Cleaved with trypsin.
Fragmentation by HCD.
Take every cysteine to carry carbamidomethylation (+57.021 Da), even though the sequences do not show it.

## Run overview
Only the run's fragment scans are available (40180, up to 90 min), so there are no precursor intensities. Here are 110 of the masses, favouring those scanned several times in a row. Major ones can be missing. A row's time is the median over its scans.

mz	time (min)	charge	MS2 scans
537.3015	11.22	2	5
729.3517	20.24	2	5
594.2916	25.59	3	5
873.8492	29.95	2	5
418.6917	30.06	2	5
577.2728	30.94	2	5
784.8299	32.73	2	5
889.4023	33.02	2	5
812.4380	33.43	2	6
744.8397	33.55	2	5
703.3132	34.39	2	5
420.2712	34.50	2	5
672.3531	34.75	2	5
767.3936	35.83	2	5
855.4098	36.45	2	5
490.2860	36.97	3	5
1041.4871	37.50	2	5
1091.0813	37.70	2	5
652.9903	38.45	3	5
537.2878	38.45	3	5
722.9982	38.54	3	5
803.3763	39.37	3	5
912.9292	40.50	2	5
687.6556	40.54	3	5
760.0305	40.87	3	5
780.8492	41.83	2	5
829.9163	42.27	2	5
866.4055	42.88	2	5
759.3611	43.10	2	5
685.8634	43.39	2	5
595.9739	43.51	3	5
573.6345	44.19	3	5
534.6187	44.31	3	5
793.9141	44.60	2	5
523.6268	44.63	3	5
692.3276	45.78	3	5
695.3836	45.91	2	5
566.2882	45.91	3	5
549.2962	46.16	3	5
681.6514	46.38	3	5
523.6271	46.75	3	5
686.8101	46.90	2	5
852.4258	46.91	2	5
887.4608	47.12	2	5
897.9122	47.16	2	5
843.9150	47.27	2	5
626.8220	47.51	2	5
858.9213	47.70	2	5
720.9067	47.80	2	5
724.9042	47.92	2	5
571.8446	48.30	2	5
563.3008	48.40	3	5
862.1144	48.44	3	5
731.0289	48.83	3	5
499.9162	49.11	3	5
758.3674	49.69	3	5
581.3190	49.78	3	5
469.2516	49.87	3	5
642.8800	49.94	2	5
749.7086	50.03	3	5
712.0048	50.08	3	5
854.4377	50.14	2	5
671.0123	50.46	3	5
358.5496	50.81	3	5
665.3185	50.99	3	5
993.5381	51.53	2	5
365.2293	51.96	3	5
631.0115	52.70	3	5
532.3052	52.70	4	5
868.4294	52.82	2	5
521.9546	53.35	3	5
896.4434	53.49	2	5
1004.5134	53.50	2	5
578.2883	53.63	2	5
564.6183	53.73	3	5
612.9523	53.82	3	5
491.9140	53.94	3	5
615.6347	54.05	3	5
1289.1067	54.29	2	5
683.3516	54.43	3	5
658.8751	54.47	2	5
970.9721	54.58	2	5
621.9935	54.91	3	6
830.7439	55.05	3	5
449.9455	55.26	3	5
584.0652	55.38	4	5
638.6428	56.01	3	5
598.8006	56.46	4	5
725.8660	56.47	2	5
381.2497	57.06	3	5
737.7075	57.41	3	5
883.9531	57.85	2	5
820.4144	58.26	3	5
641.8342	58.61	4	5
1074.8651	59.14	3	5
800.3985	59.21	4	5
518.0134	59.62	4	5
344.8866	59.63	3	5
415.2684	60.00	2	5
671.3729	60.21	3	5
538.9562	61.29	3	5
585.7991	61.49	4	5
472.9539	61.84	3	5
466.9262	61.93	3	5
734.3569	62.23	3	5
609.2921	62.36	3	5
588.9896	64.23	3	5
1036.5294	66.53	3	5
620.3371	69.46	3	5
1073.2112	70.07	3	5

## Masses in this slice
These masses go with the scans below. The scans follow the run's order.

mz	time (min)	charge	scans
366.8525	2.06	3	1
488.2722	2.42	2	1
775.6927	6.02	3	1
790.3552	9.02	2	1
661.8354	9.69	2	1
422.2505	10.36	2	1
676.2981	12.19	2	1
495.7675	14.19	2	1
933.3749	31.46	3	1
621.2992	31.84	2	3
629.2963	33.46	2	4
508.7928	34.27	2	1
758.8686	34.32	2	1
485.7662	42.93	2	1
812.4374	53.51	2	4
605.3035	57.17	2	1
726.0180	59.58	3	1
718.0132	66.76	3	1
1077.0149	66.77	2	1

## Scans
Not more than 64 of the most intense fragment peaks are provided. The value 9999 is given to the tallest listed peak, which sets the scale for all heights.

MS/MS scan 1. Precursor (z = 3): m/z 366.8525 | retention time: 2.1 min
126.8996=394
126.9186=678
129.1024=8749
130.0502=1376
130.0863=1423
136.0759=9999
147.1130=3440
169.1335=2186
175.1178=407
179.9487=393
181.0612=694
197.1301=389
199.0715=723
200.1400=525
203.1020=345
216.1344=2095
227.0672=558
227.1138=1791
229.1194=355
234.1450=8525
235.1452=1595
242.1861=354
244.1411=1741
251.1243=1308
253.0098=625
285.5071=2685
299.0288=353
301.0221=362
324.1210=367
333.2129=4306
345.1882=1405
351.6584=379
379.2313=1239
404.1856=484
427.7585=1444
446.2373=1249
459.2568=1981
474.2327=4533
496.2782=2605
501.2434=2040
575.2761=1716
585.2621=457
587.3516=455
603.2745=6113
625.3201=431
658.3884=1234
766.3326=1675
Assignments: y1 +K = 147.1130; y2 +S = 234.1450; y3 +V = 333.2129; y4 +Y = 496.2782; y5 +E = 625.3201; b2 +SR = 244.1411; b3 +T = 345.1882; b4 +E = 474.2327; b5 +E = 603.2745; b6 +Y = 766.3326; y1-H2O = 129.1024; y1-NH3 = 130.0863; y2-H2O = 216.1344; b2-NH3 = 227.1138; b5-H2O = 585.2621; a4 = 446.2373; a5 = 575.2761; immonium Y = 136.0759
Sequences that fit: {"SRTEEYVSK": "almost certain, 99%"}

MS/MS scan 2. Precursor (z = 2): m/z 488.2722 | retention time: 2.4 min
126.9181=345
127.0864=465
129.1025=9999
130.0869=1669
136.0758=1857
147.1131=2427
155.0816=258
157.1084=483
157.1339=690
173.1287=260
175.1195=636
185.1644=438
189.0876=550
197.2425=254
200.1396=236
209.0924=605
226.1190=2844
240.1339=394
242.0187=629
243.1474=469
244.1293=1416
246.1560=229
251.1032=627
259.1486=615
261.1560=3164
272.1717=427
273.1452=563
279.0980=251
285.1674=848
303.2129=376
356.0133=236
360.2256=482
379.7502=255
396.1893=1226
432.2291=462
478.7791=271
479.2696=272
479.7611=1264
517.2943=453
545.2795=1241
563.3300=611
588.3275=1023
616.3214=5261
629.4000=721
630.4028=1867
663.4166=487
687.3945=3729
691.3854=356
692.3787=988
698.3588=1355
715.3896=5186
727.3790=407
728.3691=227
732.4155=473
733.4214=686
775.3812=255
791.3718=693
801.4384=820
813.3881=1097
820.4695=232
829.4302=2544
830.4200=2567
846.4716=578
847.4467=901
Assignments: y1 +K = 147.1131; y2 +N = 261.1560; y3 +V = 360.2256; y6 +PYA = 691.3854; b2 +RQ = 285.1674; b4 +PY = 545.2795; b4++ = 273.1452; b5 +A = 616.3214; b6 +V = 715.3896; b7 +N = 829.4302; y1-H2O = 129.1025; y1-NH3 = 130.0869; y2-H2O = 243.1474; y2-NH3 = 244.1293; b6-NH3 = 698.3588; a5 = 588.3275; a6 = 687.3945; a7 = 801.4384; parent-H2O++ = 479.2696; parent-NH3++ = 479.7611; internal-QP = 226.1190; immonium Y = 136.0758
Sequences that fit: {"RQPYAVNK": "almost certain, 98%"}

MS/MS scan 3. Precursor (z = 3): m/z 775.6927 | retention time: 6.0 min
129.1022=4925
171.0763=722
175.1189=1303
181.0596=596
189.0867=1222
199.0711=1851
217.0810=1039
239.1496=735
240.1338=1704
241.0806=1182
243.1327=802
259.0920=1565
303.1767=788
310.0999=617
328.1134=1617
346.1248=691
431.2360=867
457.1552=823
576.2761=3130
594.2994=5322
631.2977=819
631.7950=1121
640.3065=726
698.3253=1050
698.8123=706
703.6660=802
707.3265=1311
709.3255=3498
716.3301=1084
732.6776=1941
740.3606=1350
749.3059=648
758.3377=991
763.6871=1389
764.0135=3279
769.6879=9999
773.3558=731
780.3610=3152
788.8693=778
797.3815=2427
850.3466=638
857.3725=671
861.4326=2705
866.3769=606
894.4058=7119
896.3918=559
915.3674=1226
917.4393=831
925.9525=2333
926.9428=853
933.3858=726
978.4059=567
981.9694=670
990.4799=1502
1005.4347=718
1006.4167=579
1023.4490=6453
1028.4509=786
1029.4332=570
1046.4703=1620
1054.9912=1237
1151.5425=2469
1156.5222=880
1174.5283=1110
Assignments: y1 +R = 175.1189; y2 +Q = 303.1767; y3 +Q = 431.2360; y4 +Y = 594.2994; y5 +D = 709.3255; y6 +A = 780.3610; y7 +N = 894.4058; y8 +E = 1023.4490; y9 +K = 1151.5425; y9++ = 576.2761; y10++ +Q = 640.3065; y12++ +SL = 740.3606; y13++ +N = 797.3815; y14++ +K = 861.4326; y15++ +E = 925.9525; y16++ +E = 990.4799; y17++ +E = 1054.9912; y17+++ = 703.6660; y18+++ +S = 732.6776; b2 +ES = 217.0810; b3 +E = 346.1248; b8 = 933.3858; b9 +L = 1046.4703; b10 +Q = 1174.5283; b12++ +KE = 716.3301; b13++ +N = 773.3558; b15++ +AD = 866.3769; y8-H2O = 1005.4347; y8-NH3 = 1006.4167; y10-H2O++ = 631.2977; y10-NH3++ = 631.7950; y13-NH3++ = 788.8693; y15-NH3++ = 917.4393; y16-NH3++ = 981.9694; b2-H2O = 199.0711; b3-H2O = 328.1134; b4-H2O = 457.1552; b8-H2O = 915.3674; b9-H2O = 1028.4509; b9-NH3 = 1029.4332; b10-H2O = 1156.5222; b12-H2O++ = 707.3265; b15-H2O++ = 857.3725; a2 = 189.0867; parent-H2O+++ = 769.6879; internal-EE-H2O = 241.0806; internal-EE = 259.0920
Sequences that fit: {"ESEEEKNSLQKENADYQQR": "almost certain, 99%"}

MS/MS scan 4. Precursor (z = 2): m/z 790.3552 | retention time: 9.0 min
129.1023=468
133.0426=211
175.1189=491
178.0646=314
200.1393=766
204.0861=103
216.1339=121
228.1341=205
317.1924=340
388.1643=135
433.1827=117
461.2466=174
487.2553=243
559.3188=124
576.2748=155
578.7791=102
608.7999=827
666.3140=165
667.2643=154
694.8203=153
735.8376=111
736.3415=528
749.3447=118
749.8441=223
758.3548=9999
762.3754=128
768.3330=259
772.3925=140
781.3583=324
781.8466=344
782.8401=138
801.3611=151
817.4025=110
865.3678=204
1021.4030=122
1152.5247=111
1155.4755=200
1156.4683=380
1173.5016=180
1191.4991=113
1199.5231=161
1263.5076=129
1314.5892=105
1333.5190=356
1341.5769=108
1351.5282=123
Assignments: y1 +R = 175.1189; y3 +AA = 317.1924; y5 +LE = 559.3188; y7 +EE = 817.4025; y8++ +R = 487.2553; y10++ +NE = 608.7999; y11++ +D = 666.3140; b10 = 1263.5076; y11-NH3 = 1314.5892; b10-CH4SO = 1199.5231; parent-CH4SO++ = 758.3548; parent-NH3++ = 781.8466
Sequences that fit: {"TM[Oxidation]DNEREELEAAR": "highly likely, 95%"}

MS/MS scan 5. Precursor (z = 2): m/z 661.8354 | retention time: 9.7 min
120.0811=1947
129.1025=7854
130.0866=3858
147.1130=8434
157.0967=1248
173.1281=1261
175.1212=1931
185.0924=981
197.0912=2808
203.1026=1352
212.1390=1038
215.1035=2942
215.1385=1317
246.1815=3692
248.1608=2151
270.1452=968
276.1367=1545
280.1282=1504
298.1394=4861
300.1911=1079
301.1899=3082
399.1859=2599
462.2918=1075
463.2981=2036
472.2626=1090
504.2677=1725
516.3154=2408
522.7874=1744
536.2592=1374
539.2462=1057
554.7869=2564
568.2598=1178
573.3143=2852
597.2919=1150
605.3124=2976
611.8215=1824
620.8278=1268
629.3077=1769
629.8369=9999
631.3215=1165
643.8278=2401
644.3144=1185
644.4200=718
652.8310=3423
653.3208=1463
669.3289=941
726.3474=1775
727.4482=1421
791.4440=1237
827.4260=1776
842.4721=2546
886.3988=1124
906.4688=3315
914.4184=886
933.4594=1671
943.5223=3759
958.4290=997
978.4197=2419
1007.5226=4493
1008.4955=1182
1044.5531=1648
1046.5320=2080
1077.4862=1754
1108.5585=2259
Assignments: y1 +K = 147.1130; y2 +V = 246.1815; y5 +GNV = 516.3154; y6 +K = 644.4200; y7 +M[Oxidation] = 791.4440; y8 +D = 906.4688; y9 +T = 1007.5226; y9++ = 504.2677; y10 +T = 1108.5585; y10++ = 554.7869; y11++ +T = 605.3124; b2 +[Acetyl]-AT = 215.1035; b9 = 978.4197; b10 +V = 1077.4862; b10++ = 539.2462; y1-H2O = 129.1025; y1-NH3 = 130.0866; y7-CH4SO = 727.4482; y8-CH4SO = 842.4721; y9-CH4SO = 943.5223; y9-CH4SO++ = 472.2626; y10-CH4SO++ = 522.7874; y11-CH4SO++ = 573.3143; b2-H2O = 197.0912; b3-H2O = 298.1394; b4-H2O = 399.1859; b9-CH4SO = 914.4184; parent-CH4SO++ = 629.8369; parent-H2O++ = 652.8310; parent-NH3++ = 653.3208; internal-TT-H2O = 185.0924; internal-TT = 203.1026; internal-M[Oxidation]K = 276.1367
Sequences that fit: {"[Acetyl]-ATTTDM[Oxidation]KGNVVK": "almost certain, 99%"}

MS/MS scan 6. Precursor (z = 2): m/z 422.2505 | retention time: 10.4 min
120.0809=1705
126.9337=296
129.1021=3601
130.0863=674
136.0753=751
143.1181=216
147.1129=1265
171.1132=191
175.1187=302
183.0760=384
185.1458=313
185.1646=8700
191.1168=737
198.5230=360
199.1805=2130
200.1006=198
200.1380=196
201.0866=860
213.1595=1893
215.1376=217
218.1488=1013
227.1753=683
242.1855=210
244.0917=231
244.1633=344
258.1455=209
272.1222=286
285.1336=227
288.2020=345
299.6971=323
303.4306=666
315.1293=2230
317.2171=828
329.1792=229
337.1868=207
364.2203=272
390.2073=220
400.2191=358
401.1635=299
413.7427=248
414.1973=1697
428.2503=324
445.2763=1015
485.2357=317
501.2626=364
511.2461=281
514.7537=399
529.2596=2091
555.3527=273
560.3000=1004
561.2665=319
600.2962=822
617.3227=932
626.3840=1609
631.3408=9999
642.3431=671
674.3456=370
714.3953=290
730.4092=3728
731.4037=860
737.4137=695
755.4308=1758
Assignments: y1 +K = 147.1129; y2 +A = 218.1488; y3 +V = 317.2171; y4 +Q = 445.2763; y5 +D = 560.3000; y6 +A = 631.3408; y7 +V = 730.4092; b2 +IV = 213.1595; y1-H2O = 129.1021; y1-NH3 = 130.0863; y2-H2O = 200.1380; y4-NH3 = 428.2503; a2 = 185.1646; internal-VA-CO = 143.1181; internal-VA = 171.1132; internal-DQ = 244.0917; internal-ADQ = 315.1293; internal-VADQ = 414.1973
Sequences that fit: {"IVADQVAK": "almost certain, 99%"}

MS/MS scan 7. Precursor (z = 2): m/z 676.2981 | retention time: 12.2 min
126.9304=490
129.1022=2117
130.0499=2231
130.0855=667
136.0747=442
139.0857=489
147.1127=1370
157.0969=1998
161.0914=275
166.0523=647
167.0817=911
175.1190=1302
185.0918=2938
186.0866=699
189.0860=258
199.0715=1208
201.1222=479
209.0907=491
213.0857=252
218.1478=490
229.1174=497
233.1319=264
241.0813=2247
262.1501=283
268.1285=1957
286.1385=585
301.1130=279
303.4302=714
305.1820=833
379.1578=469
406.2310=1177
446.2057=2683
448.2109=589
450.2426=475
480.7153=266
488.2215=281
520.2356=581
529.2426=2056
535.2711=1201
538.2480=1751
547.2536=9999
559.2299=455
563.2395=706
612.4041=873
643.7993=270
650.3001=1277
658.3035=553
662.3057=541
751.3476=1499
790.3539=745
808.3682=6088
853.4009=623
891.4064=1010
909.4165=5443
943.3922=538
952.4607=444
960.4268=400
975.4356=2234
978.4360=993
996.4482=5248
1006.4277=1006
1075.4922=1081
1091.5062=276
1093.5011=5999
Assignments: y1 +K = 147.1127; y2 +A = 218.1478; y3 +S = 305.1820; y4 +T = 406.2310; y5 +E = 535.2711; y6 +D = 650.3001; y7 +T = 751.3476; y8 +G = 808.3682; y9 +T = 909.4165; y10 +S = 996.4482; y11 +P = 1093.5011; y11++ = 547.2536; b1 +[Acetyl]-S = 130.0499; y1-H2O = 129.1022; y1-NH3 = 130.0855; y2-NH3 = 201.1222; y8-H2O = 790.3539; y9-H2O = 891.4064; y9-H2O++ = 446.2057; y10-H2O = 978.4360; y11-H2O = 1075.4922; y11-H2O++ = 538.2480; b2-H2O = 241.0813; internal-PS-CO = 157.0969; internal-ST-CO = 161.0914; internal-PS-H2O = 167.0817; internal-PS = 185.0918; internal-ST = 189.0860; internal-PST-H2O = 268.1285; internal-PST = 286.1385
Sequences that fit: {"[Acetyl]-SEPSTGTDETSAK": "almost certain, 99%"}

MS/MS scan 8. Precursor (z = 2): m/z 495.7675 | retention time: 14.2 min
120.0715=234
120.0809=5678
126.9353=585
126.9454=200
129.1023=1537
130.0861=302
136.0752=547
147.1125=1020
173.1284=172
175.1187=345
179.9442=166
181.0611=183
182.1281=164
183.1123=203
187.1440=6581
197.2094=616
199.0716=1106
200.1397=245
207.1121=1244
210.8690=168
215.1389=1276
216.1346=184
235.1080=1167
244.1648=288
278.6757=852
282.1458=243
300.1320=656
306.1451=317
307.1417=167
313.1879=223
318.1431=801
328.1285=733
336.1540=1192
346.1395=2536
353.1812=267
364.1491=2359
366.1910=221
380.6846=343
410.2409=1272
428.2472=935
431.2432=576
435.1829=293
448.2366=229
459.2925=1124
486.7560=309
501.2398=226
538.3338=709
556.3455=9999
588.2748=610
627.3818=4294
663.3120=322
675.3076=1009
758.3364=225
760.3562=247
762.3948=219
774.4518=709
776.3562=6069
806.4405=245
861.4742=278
Assignments: y1 +K = 147.1125; y4 +PSK = 459.2925; y5 +P = 556.3455; y5++ = 278.6757; y6 +A = 627.3818; y7 +F = 774.4518; y8 +S = 861.4742; y8++ = 431.2432; b3 +[Acetyl]-SSF = 364.1491; b4 +A = 435.1829; y1-H2O = 129.1023; y1-NH3 = 130.0861; y5-H2O = 538.3338; b2-H2O = 199.0716; b3-H2O = 346.1395; a3 = 336.1540; parent-H2O++ = 486.7560; internal-SF-CO = 207.1121; internal-SK = 216.1346; internal-SF = 235.1080; internal-PPS = 282.1458; internal-SFA = 306.1451; internal-PSK = 313.1879; internal-APPS = 353.1812; internal-PPSK = 410.2409; immonium F = 120.0809
Sequences that fit: {"[Acetyl]-SSFAPPSKK": "almost certain, 99%"}

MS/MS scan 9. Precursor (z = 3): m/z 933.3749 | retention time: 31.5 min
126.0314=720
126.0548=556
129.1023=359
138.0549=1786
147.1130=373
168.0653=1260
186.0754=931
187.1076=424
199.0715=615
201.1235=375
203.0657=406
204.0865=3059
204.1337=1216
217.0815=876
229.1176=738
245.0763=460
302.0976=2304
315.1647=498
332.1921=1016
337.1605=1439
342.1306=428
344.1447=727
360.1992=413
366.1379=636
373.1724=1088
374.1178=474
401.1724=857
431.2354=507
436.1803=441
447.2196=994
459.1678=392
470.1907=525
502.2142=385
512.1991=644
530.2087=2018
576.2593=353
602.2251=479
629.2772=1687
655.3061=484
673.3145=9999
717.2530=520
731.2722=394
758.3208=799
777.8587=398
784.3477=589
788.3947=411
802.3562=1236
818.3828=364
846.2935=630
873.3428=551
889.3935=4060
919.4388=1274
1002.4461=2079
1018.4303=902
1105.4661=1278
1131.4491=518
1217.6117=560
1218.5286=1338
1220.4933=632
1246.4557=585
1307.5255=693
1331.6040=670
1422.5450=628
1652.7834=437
Assignments: none
Sequences that fit: none found

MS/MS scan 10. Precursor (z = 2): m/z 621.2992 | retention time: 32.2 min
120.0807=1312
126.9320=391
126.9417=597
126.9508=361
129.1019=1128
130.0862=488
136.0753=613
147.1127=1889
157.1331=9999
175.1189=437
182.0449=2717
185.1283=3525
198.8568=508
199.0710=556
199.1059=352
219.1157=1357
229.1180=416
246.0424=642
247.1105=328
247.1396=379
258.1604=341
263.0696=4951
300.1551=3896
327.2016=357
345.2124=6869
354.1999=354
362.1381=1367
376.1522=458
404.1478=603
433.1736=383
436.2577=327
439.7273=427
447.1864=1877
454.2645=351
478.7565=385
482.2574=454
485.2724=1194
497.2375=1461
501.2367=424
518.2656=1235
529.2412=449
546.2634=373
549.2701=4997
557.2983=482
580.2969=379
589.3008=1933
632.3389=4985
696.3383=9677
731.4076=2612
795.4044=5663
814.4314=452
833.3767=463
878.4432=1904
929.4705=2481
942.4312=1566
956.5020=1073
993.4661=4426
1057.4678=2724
Assignments: y1 +K = 147.1127; y3 +PT = 345.2124; y5 +GM[Oxidation] = 549.2701; y6 +F = 696.3383; y7 +V = 795.4044; y9 +DM[Oxidation] = 1057.4678; y9++ = 529.2412; b2 +AL = 185.1283; b3 +D = 300.1551; b4 +M[Oxidation] = 447.1864; b5 +V = 546.2634; y1-H2O = 129.1019; y1-NH3 = 130.0862; y3-H2O = 327.2016; y5-CH4SO = 485.2724; y6-CH4SO = 632.3389; y7-CH4SO = 731.4076; y8-CH4SO = 878.4432; y9-CH4SO = 993.4661; y9-CH4SO++ = 497.2375; b5-CH4SO = 482.2574; a2 = 157.1331; a5 = 518.2656; parent-CH4SO++ = 589.3008; internal-PT = 199.1059; internal-M[Oxidation]V-CO = 219.1157; internal-LD = 229.1180; internal-M[Oxidation]V = 247.1105; internal-DM[Oxidation] = 263.0696; internal-DM[Oxidation]V = 362.1381; internal-LDM[Oxidation] = 376.1522; immonium F = 120.0807
Sequences that fit: {"ALDM[Oxidation]VFGM[Oxidation]PTK": "almost certain, 99%"}

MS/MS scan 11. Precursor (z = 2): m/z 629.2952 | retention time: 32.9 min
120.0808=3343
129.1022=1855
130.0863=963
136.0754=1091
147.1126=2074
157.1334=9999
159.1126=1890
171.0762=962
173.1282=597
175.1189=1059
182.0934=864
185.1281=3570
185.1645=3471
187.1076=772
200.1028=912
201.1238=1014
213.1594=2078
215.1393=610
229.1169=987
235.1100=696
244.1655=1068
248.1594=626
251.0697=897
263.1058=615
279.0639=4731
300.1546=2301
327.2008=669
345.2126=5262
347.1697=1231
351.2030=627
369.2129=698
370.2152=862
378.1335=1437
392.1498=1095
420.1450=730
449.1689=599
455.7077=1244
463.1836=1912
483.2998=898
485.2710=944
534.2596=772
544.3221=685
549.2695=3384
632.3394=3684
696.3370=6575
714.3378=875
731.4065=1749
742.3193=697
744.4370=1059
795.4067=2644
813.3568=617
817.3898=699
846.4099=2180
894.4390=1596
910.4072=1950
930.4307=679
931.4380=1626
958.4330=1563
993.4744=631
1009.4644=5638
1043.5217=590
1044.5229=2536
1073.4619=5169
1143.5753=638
Compared with scan 10, this peptide measures about 15.99 Da heavier. The peaks in common include scan 10's b2, b3, y1, y3, y5, y6 and y7. Moved by the same mass: that scan's b4 to 463.1836, y9 to 1073.4619.
Assignments: y1 +K = 147.1126; y2 +T = 248.1594; y3 +P = 345.2126; y5 +GM[Oxidation] = 549.2695; y6 +F = 696.3370; y7 +V = 795.4067; y8 +M[Dioxidation] = 958.4330; y9 +D = 1073.4619; b2 +AL = 185.1281; b3 +D = 300.1546; b4 +M[Dioxidation] = 463.1836; y1-H2O = 129.1022; y1-NH3 = 130.0863; y3-H2O = 327.2008; y5-CH4SO = 485.2710; y6-CH4SO = 632.3394; y7-CH4SO = 731.4065; y8-CH4SO = 894.4390; y9-CH4SO = 1009.4644; a2 = 157.1334; internal-LD-CO = 201.1238; internal-LD = 229.1169; internal-M[Dioxidation]V-CO = 235.1100; internal-DM[Dioxidation]-CO = 251.0697; internal-M[Dioxidation]V = 263.1058; internal-DM[Dioxidation] = 279.0639; internal-DM[Dioxidation]V = 378.1335; internal-LDM[Dioxidation] = 392.1498; immonium F = 120.0808
Sequences that fit: {"ALDM[Dioxidation]VFGM[Oxidation]PTK": "highly likely, 90%"}

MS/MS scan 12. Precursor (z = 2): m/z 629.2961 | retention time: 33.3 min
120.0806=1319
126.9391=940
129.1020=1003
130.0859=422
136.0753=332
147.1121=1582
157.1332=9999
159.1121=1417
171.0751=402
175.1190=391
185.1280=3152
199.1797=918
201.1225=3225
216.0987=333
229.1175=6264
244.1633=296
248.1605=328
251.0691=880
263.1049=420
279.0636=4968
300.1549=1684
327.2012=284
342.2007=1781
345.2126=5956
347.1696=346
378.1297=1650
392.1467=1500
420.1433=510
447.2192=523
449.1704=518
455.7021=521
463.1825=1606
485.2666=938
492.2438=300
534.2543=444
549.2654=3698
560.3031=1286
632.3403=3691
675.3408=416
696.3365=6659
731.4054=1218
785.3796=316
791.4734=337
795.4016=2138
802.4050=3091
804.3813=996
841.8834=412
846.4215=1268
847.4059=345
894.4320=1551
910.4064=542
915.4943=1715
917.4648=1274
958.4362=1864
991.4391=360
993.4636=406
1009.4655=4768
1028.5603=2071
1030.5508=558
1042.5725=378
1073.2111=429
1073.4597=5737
The same precursor as scan 11 and at about the same time. The peaks in common include that scan's y1, y2, y3, y5, y6, y7, y8 and y9.
Assignments: y1 +K = 147.1121; y2 +T = 248.1605; y3 +P = 345.2126; y4 +M[Oxidation] = 492.2438; y5 +G = 549.2654; y6 +F = 696.3365; y7 +V = 795.4016; y8 +M[Dioxidation] = 958.4362; y9 +D = 1073.4597; b2 +AL = 185.1280; b3 +D = 300.1549; b4 +M[Dioxidation] = 463.1825; y1-H2O = 129.1020; y1-NH3 = 130.0859; y3-H2O = 327.2012; y5-CH4SO = 485.2666; y6-CH4SO = 632.3403; y7-CH4SO = 731.4054; y8-CH4SO = 894.4320; y9-CH4SO = 1009.4655; a2 = 157.1332; internal-LD-CO = 201.1225; internal-LD = 229.1175; internal-DM[Dioxidation]-CO = 251.0691; internal-M[Dioxidation]V = 263.1049; internal-DM[Dioxidation] = 279.0636; internal-DM[Dioxidation]V = 378.1297; internal-LDM[Dioxidation] = 392.1467; immonium F = 120.0806
Sequences that fit: {"ALDM[Dioxidation]VFGM[Oxidation]PTK": "highly likely, 90%"}

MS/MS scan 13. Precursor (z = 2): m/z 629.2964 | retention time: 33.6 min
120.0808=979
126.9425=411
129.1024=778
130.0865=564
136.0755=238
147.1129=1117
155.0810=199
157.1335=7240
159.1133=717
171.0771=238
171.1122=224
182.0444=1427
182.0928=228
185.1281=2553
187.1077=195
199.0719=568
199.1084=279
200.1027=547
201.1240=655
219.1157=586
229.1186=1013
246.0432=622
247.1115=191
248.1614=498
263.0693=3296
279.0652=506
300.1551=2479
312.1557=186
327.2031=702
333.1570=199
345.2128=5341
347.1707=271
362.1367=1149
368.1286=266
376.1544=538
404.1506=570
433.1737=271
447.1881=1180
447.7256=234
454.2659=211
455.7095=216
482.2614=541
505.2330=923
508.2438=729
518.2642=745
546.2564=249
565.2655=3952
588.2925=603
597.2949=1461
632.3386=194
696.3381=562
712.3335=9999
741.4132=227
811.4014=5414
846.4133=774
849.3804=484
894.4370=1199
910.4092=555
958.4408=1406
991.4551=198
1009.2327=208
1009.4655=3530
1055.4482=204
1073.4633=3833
The same precursor as scan 12 and at about the same time. A modification may sit on another residue here, which would move the fragments between the two sites. Shared peaks include that scan's b2, b3, y1, y2, y3, y8 and y9.
Assignments: y1 +K = 147.1129; y2 +T = 248.1614; y3 +P = 345.2128; y4 +M[Dioxidation] = 508.2438; y5 +G = 565.2655; y6 +F = 712.3335; y7 +V = 811.4014; y8 +M[Oxidation] = 958.4408; y9 +D = 1073.4633; b2 +AL = 185.1281; b3 +D = 300.1551; b4 +M[Oxidation] = 447.1881; b5 +V = 546.2564; y1-H2O = 129.1024; y1-NH3 = 130.0865; y3-H2O = 327.2031; y8-CH4SO = 894.4370; y9-CH4SO = 1009.4655; y9-H2O = 1055.4482; b5-CH4SO = 482.2614; b8-CH4SO = 849.3804; a2 = 157.1335; a5 = 518.2642; parent-CH4SO++ = 597.2949; internal-PT-CO = 171.1122; internal-PT = 199.1084; internal-LD-CO = 201.1240; internal-M[Oxidation]V-CO = 219.1157; internal-LD = 229.1186; internal-M[Oxidation]V = 247.1115; internal-DM[Oxidation] = 263.0693; internal-DM[Oxidation]V = 362.1367; internal-FGM[Dioxidation] = 368.1286; internal-LDM[Oxidation] = 376.1544; immonium F = 120.0808
Sequences that fit: {"ALDM[Oxidation]VFGM[Dioxidation]PTK": "highly likely, 90%"}

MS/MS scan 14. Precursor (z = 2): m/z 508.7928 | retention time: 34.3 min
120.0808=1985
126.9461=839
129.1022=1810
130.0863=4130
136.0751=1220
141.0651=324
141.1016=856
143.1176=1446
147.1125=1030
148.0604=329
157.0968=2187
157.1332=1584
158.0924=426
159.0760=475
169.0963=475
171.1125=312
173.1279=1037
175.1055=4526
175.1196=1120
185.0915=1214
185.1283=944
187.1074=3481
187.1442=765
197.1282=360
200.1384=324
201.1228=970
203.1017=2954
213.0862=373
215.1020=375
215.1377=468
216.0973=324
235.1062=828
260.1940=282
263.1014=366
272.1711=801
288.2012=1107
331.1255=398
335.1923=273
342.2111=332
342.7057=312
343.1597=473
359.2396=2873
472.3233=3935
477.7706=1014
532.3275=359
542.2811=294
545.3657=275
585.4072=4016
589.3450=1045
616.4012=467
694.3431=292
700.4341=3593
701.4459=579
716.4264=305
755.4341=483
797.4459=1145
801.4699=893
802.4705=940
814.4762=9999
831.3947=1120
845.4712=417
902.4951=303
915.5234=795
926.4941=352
Assignments: y1 +R = 175.1196; y2 +L = 288.2012; y3 +A = 359.2396; y4 +L = 472.3233; y5 +L = 585.4072; y6 +D = 700.4341; y7 +N = 814.4762; y8 +T = 915.5234; b2 +TT = 203.1017; y1-NH3 = 158.0924; y3-NH3 = 342.2111; y7-NH3 = 797.4459; b2-H2O = 185.0915; a2 = 175.1055; internal-LA-CO = 157.1332; internal-LA = 185.1283; internal-TN = 216.0973; internal-TND = 331.1255; internal-NDL = 343.1597
Sequences that fit: {"TTNDLLALR": "almost certain, 99%"}

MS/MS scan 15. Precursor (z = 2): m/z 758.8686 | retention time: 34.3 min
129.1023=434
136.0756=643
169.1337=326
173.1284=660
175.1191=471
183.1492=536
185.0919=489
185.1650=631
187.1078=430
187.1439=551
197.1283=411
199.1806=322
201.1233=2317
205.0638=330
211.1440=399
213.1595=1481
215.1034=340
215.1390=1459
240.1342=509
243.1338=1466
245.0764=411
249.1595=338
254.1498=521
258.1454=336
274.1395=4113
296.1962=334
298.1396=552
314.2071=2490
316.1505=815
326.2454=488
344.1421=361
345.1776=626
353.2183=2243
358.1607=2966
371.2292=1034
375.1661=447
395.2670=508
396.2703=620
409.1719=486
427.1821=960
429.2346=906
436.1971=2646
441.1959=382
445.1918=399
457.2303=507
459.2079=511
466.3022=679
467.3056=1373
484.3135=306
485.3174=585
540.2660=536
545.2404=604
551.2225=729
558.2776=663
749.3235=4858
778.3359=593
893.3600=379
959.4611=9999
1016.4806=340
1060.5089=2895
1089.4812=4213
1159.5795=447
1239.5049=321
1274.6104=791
Assignments: y1 +R = 175.1191; y3 +CT = 436.1971; y4 +D = 551.2225; y6 +PT = 749.3235; y6++ = 375.1661; y8 +PI = 959.4611; y9 +T = 1060.5089; y10 +V = 1159.5795; y11 +D = 1274.6104; b2 +IE = 243.1338; b3 +D = 358.1607; b4 +V = 457.2303; b5 +T = 558.2776; b5-H2O = 540.2660; a2 = 215.1390; a4 = 429.2346; internal-VT-CO = 173.1284; internal-PI-CO = 183.1492; internal-DV-CO = 187.1078; internal-VT = 201.1233; internal-PI = 211.1440; internal-DV = 215.1034; internal-ED = 245.0764; internal-DVT-H2O = 298.1396; internal-DVT = 316.1505; internal-EDV = 344.1421; internal-EDVT = 445.1918
Sequences that fit: {"IEDVTPIPTDCTR": "almost certain, 99%"}

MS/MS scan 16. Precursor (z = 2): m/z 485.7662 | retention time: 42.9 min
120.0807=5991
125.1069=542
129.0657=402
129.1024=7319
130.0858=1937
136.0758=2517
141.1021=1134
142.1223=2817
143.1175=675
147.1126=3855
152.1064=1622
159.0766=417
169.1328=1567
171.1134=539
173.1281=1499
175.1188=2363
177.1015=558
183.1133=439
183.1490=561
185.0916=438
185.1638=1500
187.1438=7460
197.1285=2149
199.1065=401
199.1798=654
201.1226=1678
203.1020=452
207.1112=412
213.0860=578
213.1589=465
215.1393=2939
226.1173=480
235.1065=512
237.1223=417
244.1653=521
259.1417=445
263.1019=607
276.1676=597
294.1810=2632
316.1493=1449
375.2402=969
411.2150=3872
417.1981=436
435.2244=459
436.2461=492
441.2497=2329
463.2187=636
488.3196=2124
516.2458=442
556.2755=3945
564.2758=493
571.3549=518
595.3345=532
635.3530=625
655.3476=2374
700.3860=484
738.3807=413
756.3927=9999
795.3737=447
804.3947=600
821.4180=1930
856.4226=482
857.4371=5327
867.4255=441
Assignments: y1 +K = 147.1126; y2 +F = 294.1810; y3 +F = 441.2497; y4 +D = 556.2755; y5 +V = 655.3476; y6 +T = 756.3927; y7 +T = 857.4371; b2 +LT = 215.1393; y1-H2O = 129.1024; y1-NH3 = 130.0858; y6-H2O = 738.3807; b2-H2O = 197.1285; a2 = 187.1438; internal-TV-CO = 173.1281; internal-TV-H2O = 183.1133; internal-TT-H2O = 185.0916; internal-TV = 201.1226; internal-TT = 203.1020; internal-DF-CO = 235.1065; internal-DF = 263.1019; internal-TVD = 316.1493; internal-TTVD = 417.1981; internal-TVDF = 463.2187; immonium F = 120.0807
Sequences that fit: {"LTTVDFFK": "almost certain, 99%"}

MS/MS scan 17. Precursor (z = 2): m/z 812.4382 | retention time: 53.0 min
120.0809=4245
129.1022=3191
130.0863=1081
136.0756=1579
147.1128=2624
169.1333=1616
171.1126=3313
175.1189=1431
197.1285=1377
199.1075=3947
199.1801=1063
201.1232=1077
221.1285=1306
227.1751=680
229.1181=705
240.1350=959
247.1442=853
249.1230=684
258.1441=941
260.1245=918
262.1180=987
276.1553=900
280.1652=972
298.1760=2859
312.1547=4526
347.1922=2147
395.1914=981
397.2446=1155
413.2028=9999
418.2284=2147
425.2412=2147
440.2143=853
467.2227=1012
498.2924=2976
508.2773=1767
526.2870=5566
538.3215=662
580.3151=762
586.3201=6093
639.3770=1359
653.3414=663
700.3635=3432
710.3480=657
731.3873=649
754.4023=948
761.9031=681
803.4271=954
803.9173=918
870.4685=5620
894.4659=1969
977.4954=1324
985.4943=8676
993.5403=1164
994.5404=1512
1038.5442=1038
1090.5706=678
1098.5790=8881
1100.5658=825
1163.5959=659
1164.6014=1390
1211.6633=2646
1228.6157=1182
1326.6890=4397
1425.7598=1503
Assignments: y1 +K = 147.1128; y2 +E = 276.1553; y3 +A = 347.1922; y4 +A = 418.2284; y6 +PA = 586.3201; y7 +N = 700.3635; y9 +GI = 870.4685; y10 +D = 985.4943; y11 +I = 1098.5790; y12 +I = 1211.6633; y13 +D = 1326.6890; y14 +V = 1425.7598; y15++ +P = 761.9031; b2 +TP = 199.1075; b3 +V = 298.1760; b4 +D = 413.2028; b5 +I = 526.2870; b6 +I = 639.3770; b7 +D = 754.4023; b10 +GIN = 1038.5442; y1-H2O = 129.1022; y1-NH3 = 130.0863; y2-H2O = 258.1441; b3-H2O = 280.1652; b4-H2O = 395.1914; b5-H2O = 508.2773; a2 = 171.1126; a5 = 498.2924; parent-H2O++ = 803.4271; parent-NH3++ = 803.9173; internal-PV-CO = 169.1333; internal-PV = 197.1285; internal-II-CO = 199.1801; internal-DI-CO = 201.1232; internal-II = 227.1751; internal-DI = 229.1181; internal-PAA = 240.1350; internal-PVD = 312.1547; internal-PVDI = 425.2412; internal-PAAAE = 440.2143; internal-PVDII = 538.3215
Sequences that fit: {"TPVDIIDGINPAAAEK": "highly likely, 90%"}

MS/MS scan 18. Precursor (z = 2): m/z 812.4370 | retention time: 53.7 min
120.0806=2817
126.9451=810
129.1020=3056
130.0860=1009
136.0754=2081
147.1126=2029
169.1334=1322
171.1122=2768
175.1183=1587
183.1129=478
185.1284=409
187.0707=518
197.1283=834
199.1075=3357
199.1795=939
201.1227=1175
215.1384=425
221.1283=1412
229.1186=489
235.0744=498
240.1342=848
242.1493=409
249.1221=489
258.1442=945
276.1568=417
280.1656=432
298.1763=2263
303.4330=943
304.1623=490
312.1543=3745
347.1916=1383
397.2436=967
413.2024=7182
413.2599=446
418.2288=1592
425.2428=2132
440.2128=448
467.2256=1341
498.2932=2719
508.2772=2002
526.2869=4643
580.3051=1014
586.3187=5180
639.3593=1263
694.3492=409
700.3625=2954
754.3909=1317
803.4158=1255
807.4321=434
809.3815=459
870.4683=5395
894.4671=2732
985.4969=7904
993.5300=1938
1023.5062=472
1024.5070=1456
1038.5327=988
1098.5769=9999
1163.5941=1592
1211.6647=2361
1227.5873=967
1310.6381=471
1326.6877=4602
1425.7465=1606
The same precursor as scan 17. The peaks in common include scan 17's y6, y7, y9, y10, y11, y12, y13 and y14.
Assignments: y1 +K = 147.1126; y2 +E = 276.1568; y3 +A = 347.1916; y4 +A = 418.2288; y6 +PA = 586.3187; y7 +N = 700.3625; y9 +GI = 870.4683; y10 +D = 985.4969; y11 +I = 1098.5769; y12 +I = 1211.6647; y13 +D = 1326.6877; y14 +V = 1425.7465; b2 +TP = 199.1075; b3 +V = 298.1763; b4 +D = 413.2024; b5 +I = 526.2869; b7 +ID = 754.3909; y1-H2O = 129.1020; y1-NH3 = 130.0860; y2-H2O = 258.1442; b3-H2O = 280.1656; b5-H2O = 508.2772; a2 = 171.1122; a5 = 498.2932; internal-PV-CO = 169.1334; internal-PV = 197.1283; internal-DI-CO = 201.1227; internal-DI = 229.1186; internal-PAA = 240.1342; internal-PVD = 312.1543; internal-PAAAE = 440.2128
Sequences that fit: {"TPVDIIDGINPAAAEK": "almost certain, 99%"}

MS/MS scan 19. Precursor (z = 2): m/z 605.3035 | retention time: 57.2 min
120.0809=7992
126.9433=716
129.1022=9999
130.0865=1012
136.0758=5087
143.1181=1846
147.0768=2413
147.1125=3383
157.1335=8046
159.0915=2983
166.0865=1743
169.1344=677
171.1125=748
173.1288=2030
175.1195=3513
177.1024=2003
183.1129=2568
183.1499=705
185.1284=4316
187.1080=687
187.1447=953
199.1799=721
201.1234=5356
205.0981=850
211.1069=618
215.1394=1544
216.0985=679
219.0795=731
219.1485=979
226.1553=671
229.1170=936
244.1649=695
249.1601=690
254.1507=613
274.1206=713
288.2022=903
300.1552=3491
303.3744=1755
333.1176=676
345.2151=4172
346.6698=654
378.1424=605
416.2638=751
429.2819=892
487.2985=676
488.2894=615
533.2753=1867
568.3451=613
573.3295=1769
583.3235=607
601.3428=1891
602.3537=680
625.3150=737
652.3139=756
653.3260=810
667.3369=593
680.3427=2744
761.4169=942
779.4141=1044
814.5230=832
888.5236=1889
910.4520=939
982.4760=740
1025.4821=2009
Compared with scan 10, this peptide measures about 31.99 Da lighter. Shared peaks include that scan's b2, b3, y1 and y3. Moved by the same mass: that scan's y9 to 1025.4821.
Assignments: y1 +K = 147.1125; y3 +PT = 345.2151; y5 +GM = 533.2753; y6 +F = 680.3427; y7 +V = 779.4141; y8 +M = 910.4520; y9 +D = 1025.4821; b2 +AL = 185.1284; b3 +D = 300.1552; y1-H2O = 129.1022; y1-NH3 = 130.0865; a2 = 157.1335; immonium F = 120.0809
Sequences that fit: {"ALDMVFGMPTK": "almost certain, 99%"}

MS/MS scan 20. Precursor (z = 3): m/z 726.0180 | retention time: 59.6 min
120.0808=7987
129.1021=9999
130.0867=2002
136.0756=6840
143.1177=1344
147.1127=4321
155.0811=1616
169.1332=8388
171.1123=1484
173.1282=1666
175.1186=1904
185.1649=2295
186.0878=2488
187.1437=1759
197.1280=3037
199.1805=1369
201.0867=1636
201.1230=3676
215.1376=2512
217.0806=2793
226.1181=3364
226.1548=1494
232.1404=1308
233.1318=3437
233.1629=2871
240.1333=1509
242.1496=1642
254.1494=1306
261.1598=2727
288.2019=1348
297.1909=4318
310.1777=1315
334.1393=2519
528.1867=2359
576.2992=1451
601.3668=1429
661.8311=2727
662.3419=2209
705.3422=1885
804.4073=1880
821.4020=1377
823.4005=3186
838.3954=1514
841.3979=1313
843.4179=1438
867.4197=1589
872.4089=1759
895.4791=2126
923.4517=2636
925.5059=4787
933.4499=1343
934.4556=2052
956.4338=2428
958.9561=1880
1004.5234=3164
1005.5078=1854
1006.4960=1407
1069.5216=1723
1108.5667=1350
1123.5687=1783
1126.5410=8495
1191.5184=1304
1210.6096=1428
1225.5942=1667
Assignments: none
Sequences that fit: unassigned

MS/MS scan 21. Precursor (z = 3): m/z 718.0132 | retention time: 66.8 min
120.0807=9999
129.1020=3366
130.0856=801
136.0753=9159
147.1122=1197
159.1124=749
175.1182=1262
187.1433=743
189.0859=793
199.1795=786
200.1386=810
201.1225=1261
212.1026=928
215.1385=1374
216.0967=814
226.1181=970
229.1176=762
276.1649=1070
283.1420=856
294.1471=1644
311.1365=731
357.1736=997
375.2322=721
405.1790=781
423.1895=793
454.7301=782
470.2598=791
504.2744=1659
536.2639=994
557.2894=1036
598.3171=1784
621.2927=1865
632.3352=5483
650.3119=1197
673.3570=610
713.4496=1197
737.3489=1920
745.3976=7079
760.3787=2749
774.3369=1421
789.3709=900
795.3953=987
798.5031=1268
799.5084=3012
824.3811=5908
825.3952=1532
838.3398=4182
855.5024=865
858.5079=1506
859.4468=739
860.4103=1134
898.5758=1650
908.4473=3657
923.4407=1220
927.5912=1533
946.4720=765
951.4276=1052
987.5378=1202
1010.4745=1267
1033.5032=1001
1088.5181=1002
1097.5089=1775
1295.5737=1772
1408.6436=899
Assignments: y1 +K = 147.1122; y5 = 621.2927; y7 +GC = 838.3398; y8 +I = 951.4276; b2 +TN = 216.0967; b7 = 789.3709; b8 +A = 860.4103; b10 +LD = 1088.5181; y1-H2O = 129.1020; y1-NH3 = 130.0856; y5-CH4SO = 557.2894; y7-CH4SO = 774.3369; immonium Y = 136.0753
Sequences that fit: {"TNEPYIAALDLIGCPM[Oxidation]ETK": "highly likely, 90%"}

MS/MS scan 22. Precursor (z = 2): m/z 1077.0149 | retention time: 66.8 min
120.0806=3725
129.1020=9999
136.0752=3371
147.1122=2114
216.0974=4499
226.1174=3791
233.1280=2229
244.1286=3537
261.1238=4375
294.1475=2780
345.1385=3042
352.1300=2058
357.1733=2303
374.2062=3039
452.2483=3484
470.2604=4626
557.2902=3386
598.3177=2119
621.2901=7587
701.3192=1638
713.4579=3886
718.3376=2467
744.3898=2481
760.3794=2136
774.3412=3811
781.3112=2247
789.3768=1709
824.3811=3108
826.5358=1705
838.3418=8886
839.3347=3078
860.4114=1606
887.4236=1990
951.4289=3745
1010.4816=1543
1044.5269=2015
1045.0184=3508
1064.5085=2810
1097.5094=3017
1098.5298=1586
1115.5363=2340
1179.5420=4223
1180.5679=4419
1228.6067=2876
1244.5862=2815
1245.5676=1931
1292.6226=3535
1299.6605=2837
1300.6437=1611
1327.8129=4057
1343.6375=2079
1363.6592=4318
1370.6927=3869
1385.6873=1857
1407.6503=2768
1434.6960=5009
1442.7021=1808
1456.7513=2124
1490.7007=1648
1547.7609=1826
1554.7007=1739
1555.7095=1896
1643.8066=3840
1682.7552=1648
Assignments: y1 +K = 147.1122; y5 = 621.2901; y6 +C = 781.3112; y7 +G = 838.3418; y8 +I = 951.4289; y9 +L = 1064.5085; y10 +D = 1179.5420; y11 +L = 1292.6226; y12 +A = 1363.6592; y13 +A = 1434.6960; y14 +I = 1547.7609; b2 +TN = 216.0974; b3 +E = 345.1385; b6 +PYI = 718.3376; b7 +A = 789.3768; b8 +A = 860.4114; y1-H2O = 129.1020; y5-CH4SO = 557.2902; y7-CH4SO = 774.3412; y8-CH4SO = 887.4236; y10-CH4SO = 1115.5363; y12-CH4SO = 1299.6605; y13-CH4SO = 1370.6927; b6-NH3 = 701.3192; internal-PYI = 374.2062; immonium Y = 136.0752
Sequences that fit: {"TNEPYIAALDLIGCPM[Oxidation]ETK isolated at M+1": "almost certain, 98%"}

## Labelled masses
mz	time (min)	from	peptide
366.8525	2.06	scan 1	SRTEEYVSK
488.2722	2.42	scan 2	RQPYAVNK
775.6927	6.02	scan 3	ESEEEKNSLQKENADYQQR
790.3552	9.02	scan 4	TM[Oxidation]DNEREELEAAR
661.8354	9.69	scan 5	[Acetyl]-ATTTDM[Oxidation]KGNVVK
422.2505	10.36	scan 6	IVADQVAK
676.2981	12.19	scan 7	[Acetyl]-SEPSTGTDETSAK
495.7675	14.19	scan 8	[Acetyl]-SSFAPPSKK
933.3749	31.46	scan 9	unknown
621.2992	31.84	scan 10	ALDM[Oxidation]VFGM[Oxidation]PTK
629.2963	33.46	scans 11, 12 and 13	ALDM[Dioxidation]VFGM[Oxidation]PTK
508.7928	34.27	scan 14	TTNDLLALR
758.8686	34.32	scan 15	IEDVTPIPTDCTR
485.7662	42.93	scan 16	LTTVDFFK
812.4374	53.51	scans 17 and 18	TPVDIIDGINPAAAEK
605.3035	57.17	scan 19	ALDMVFGMPTK
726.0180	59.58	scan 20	unknown
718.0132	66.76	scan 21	TNEPYIAALDLIGCPM[Oxidation]ETK
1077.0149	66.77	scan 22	TNEPYIAALDLIGCPM[Oxidation]ETK isolated at M+1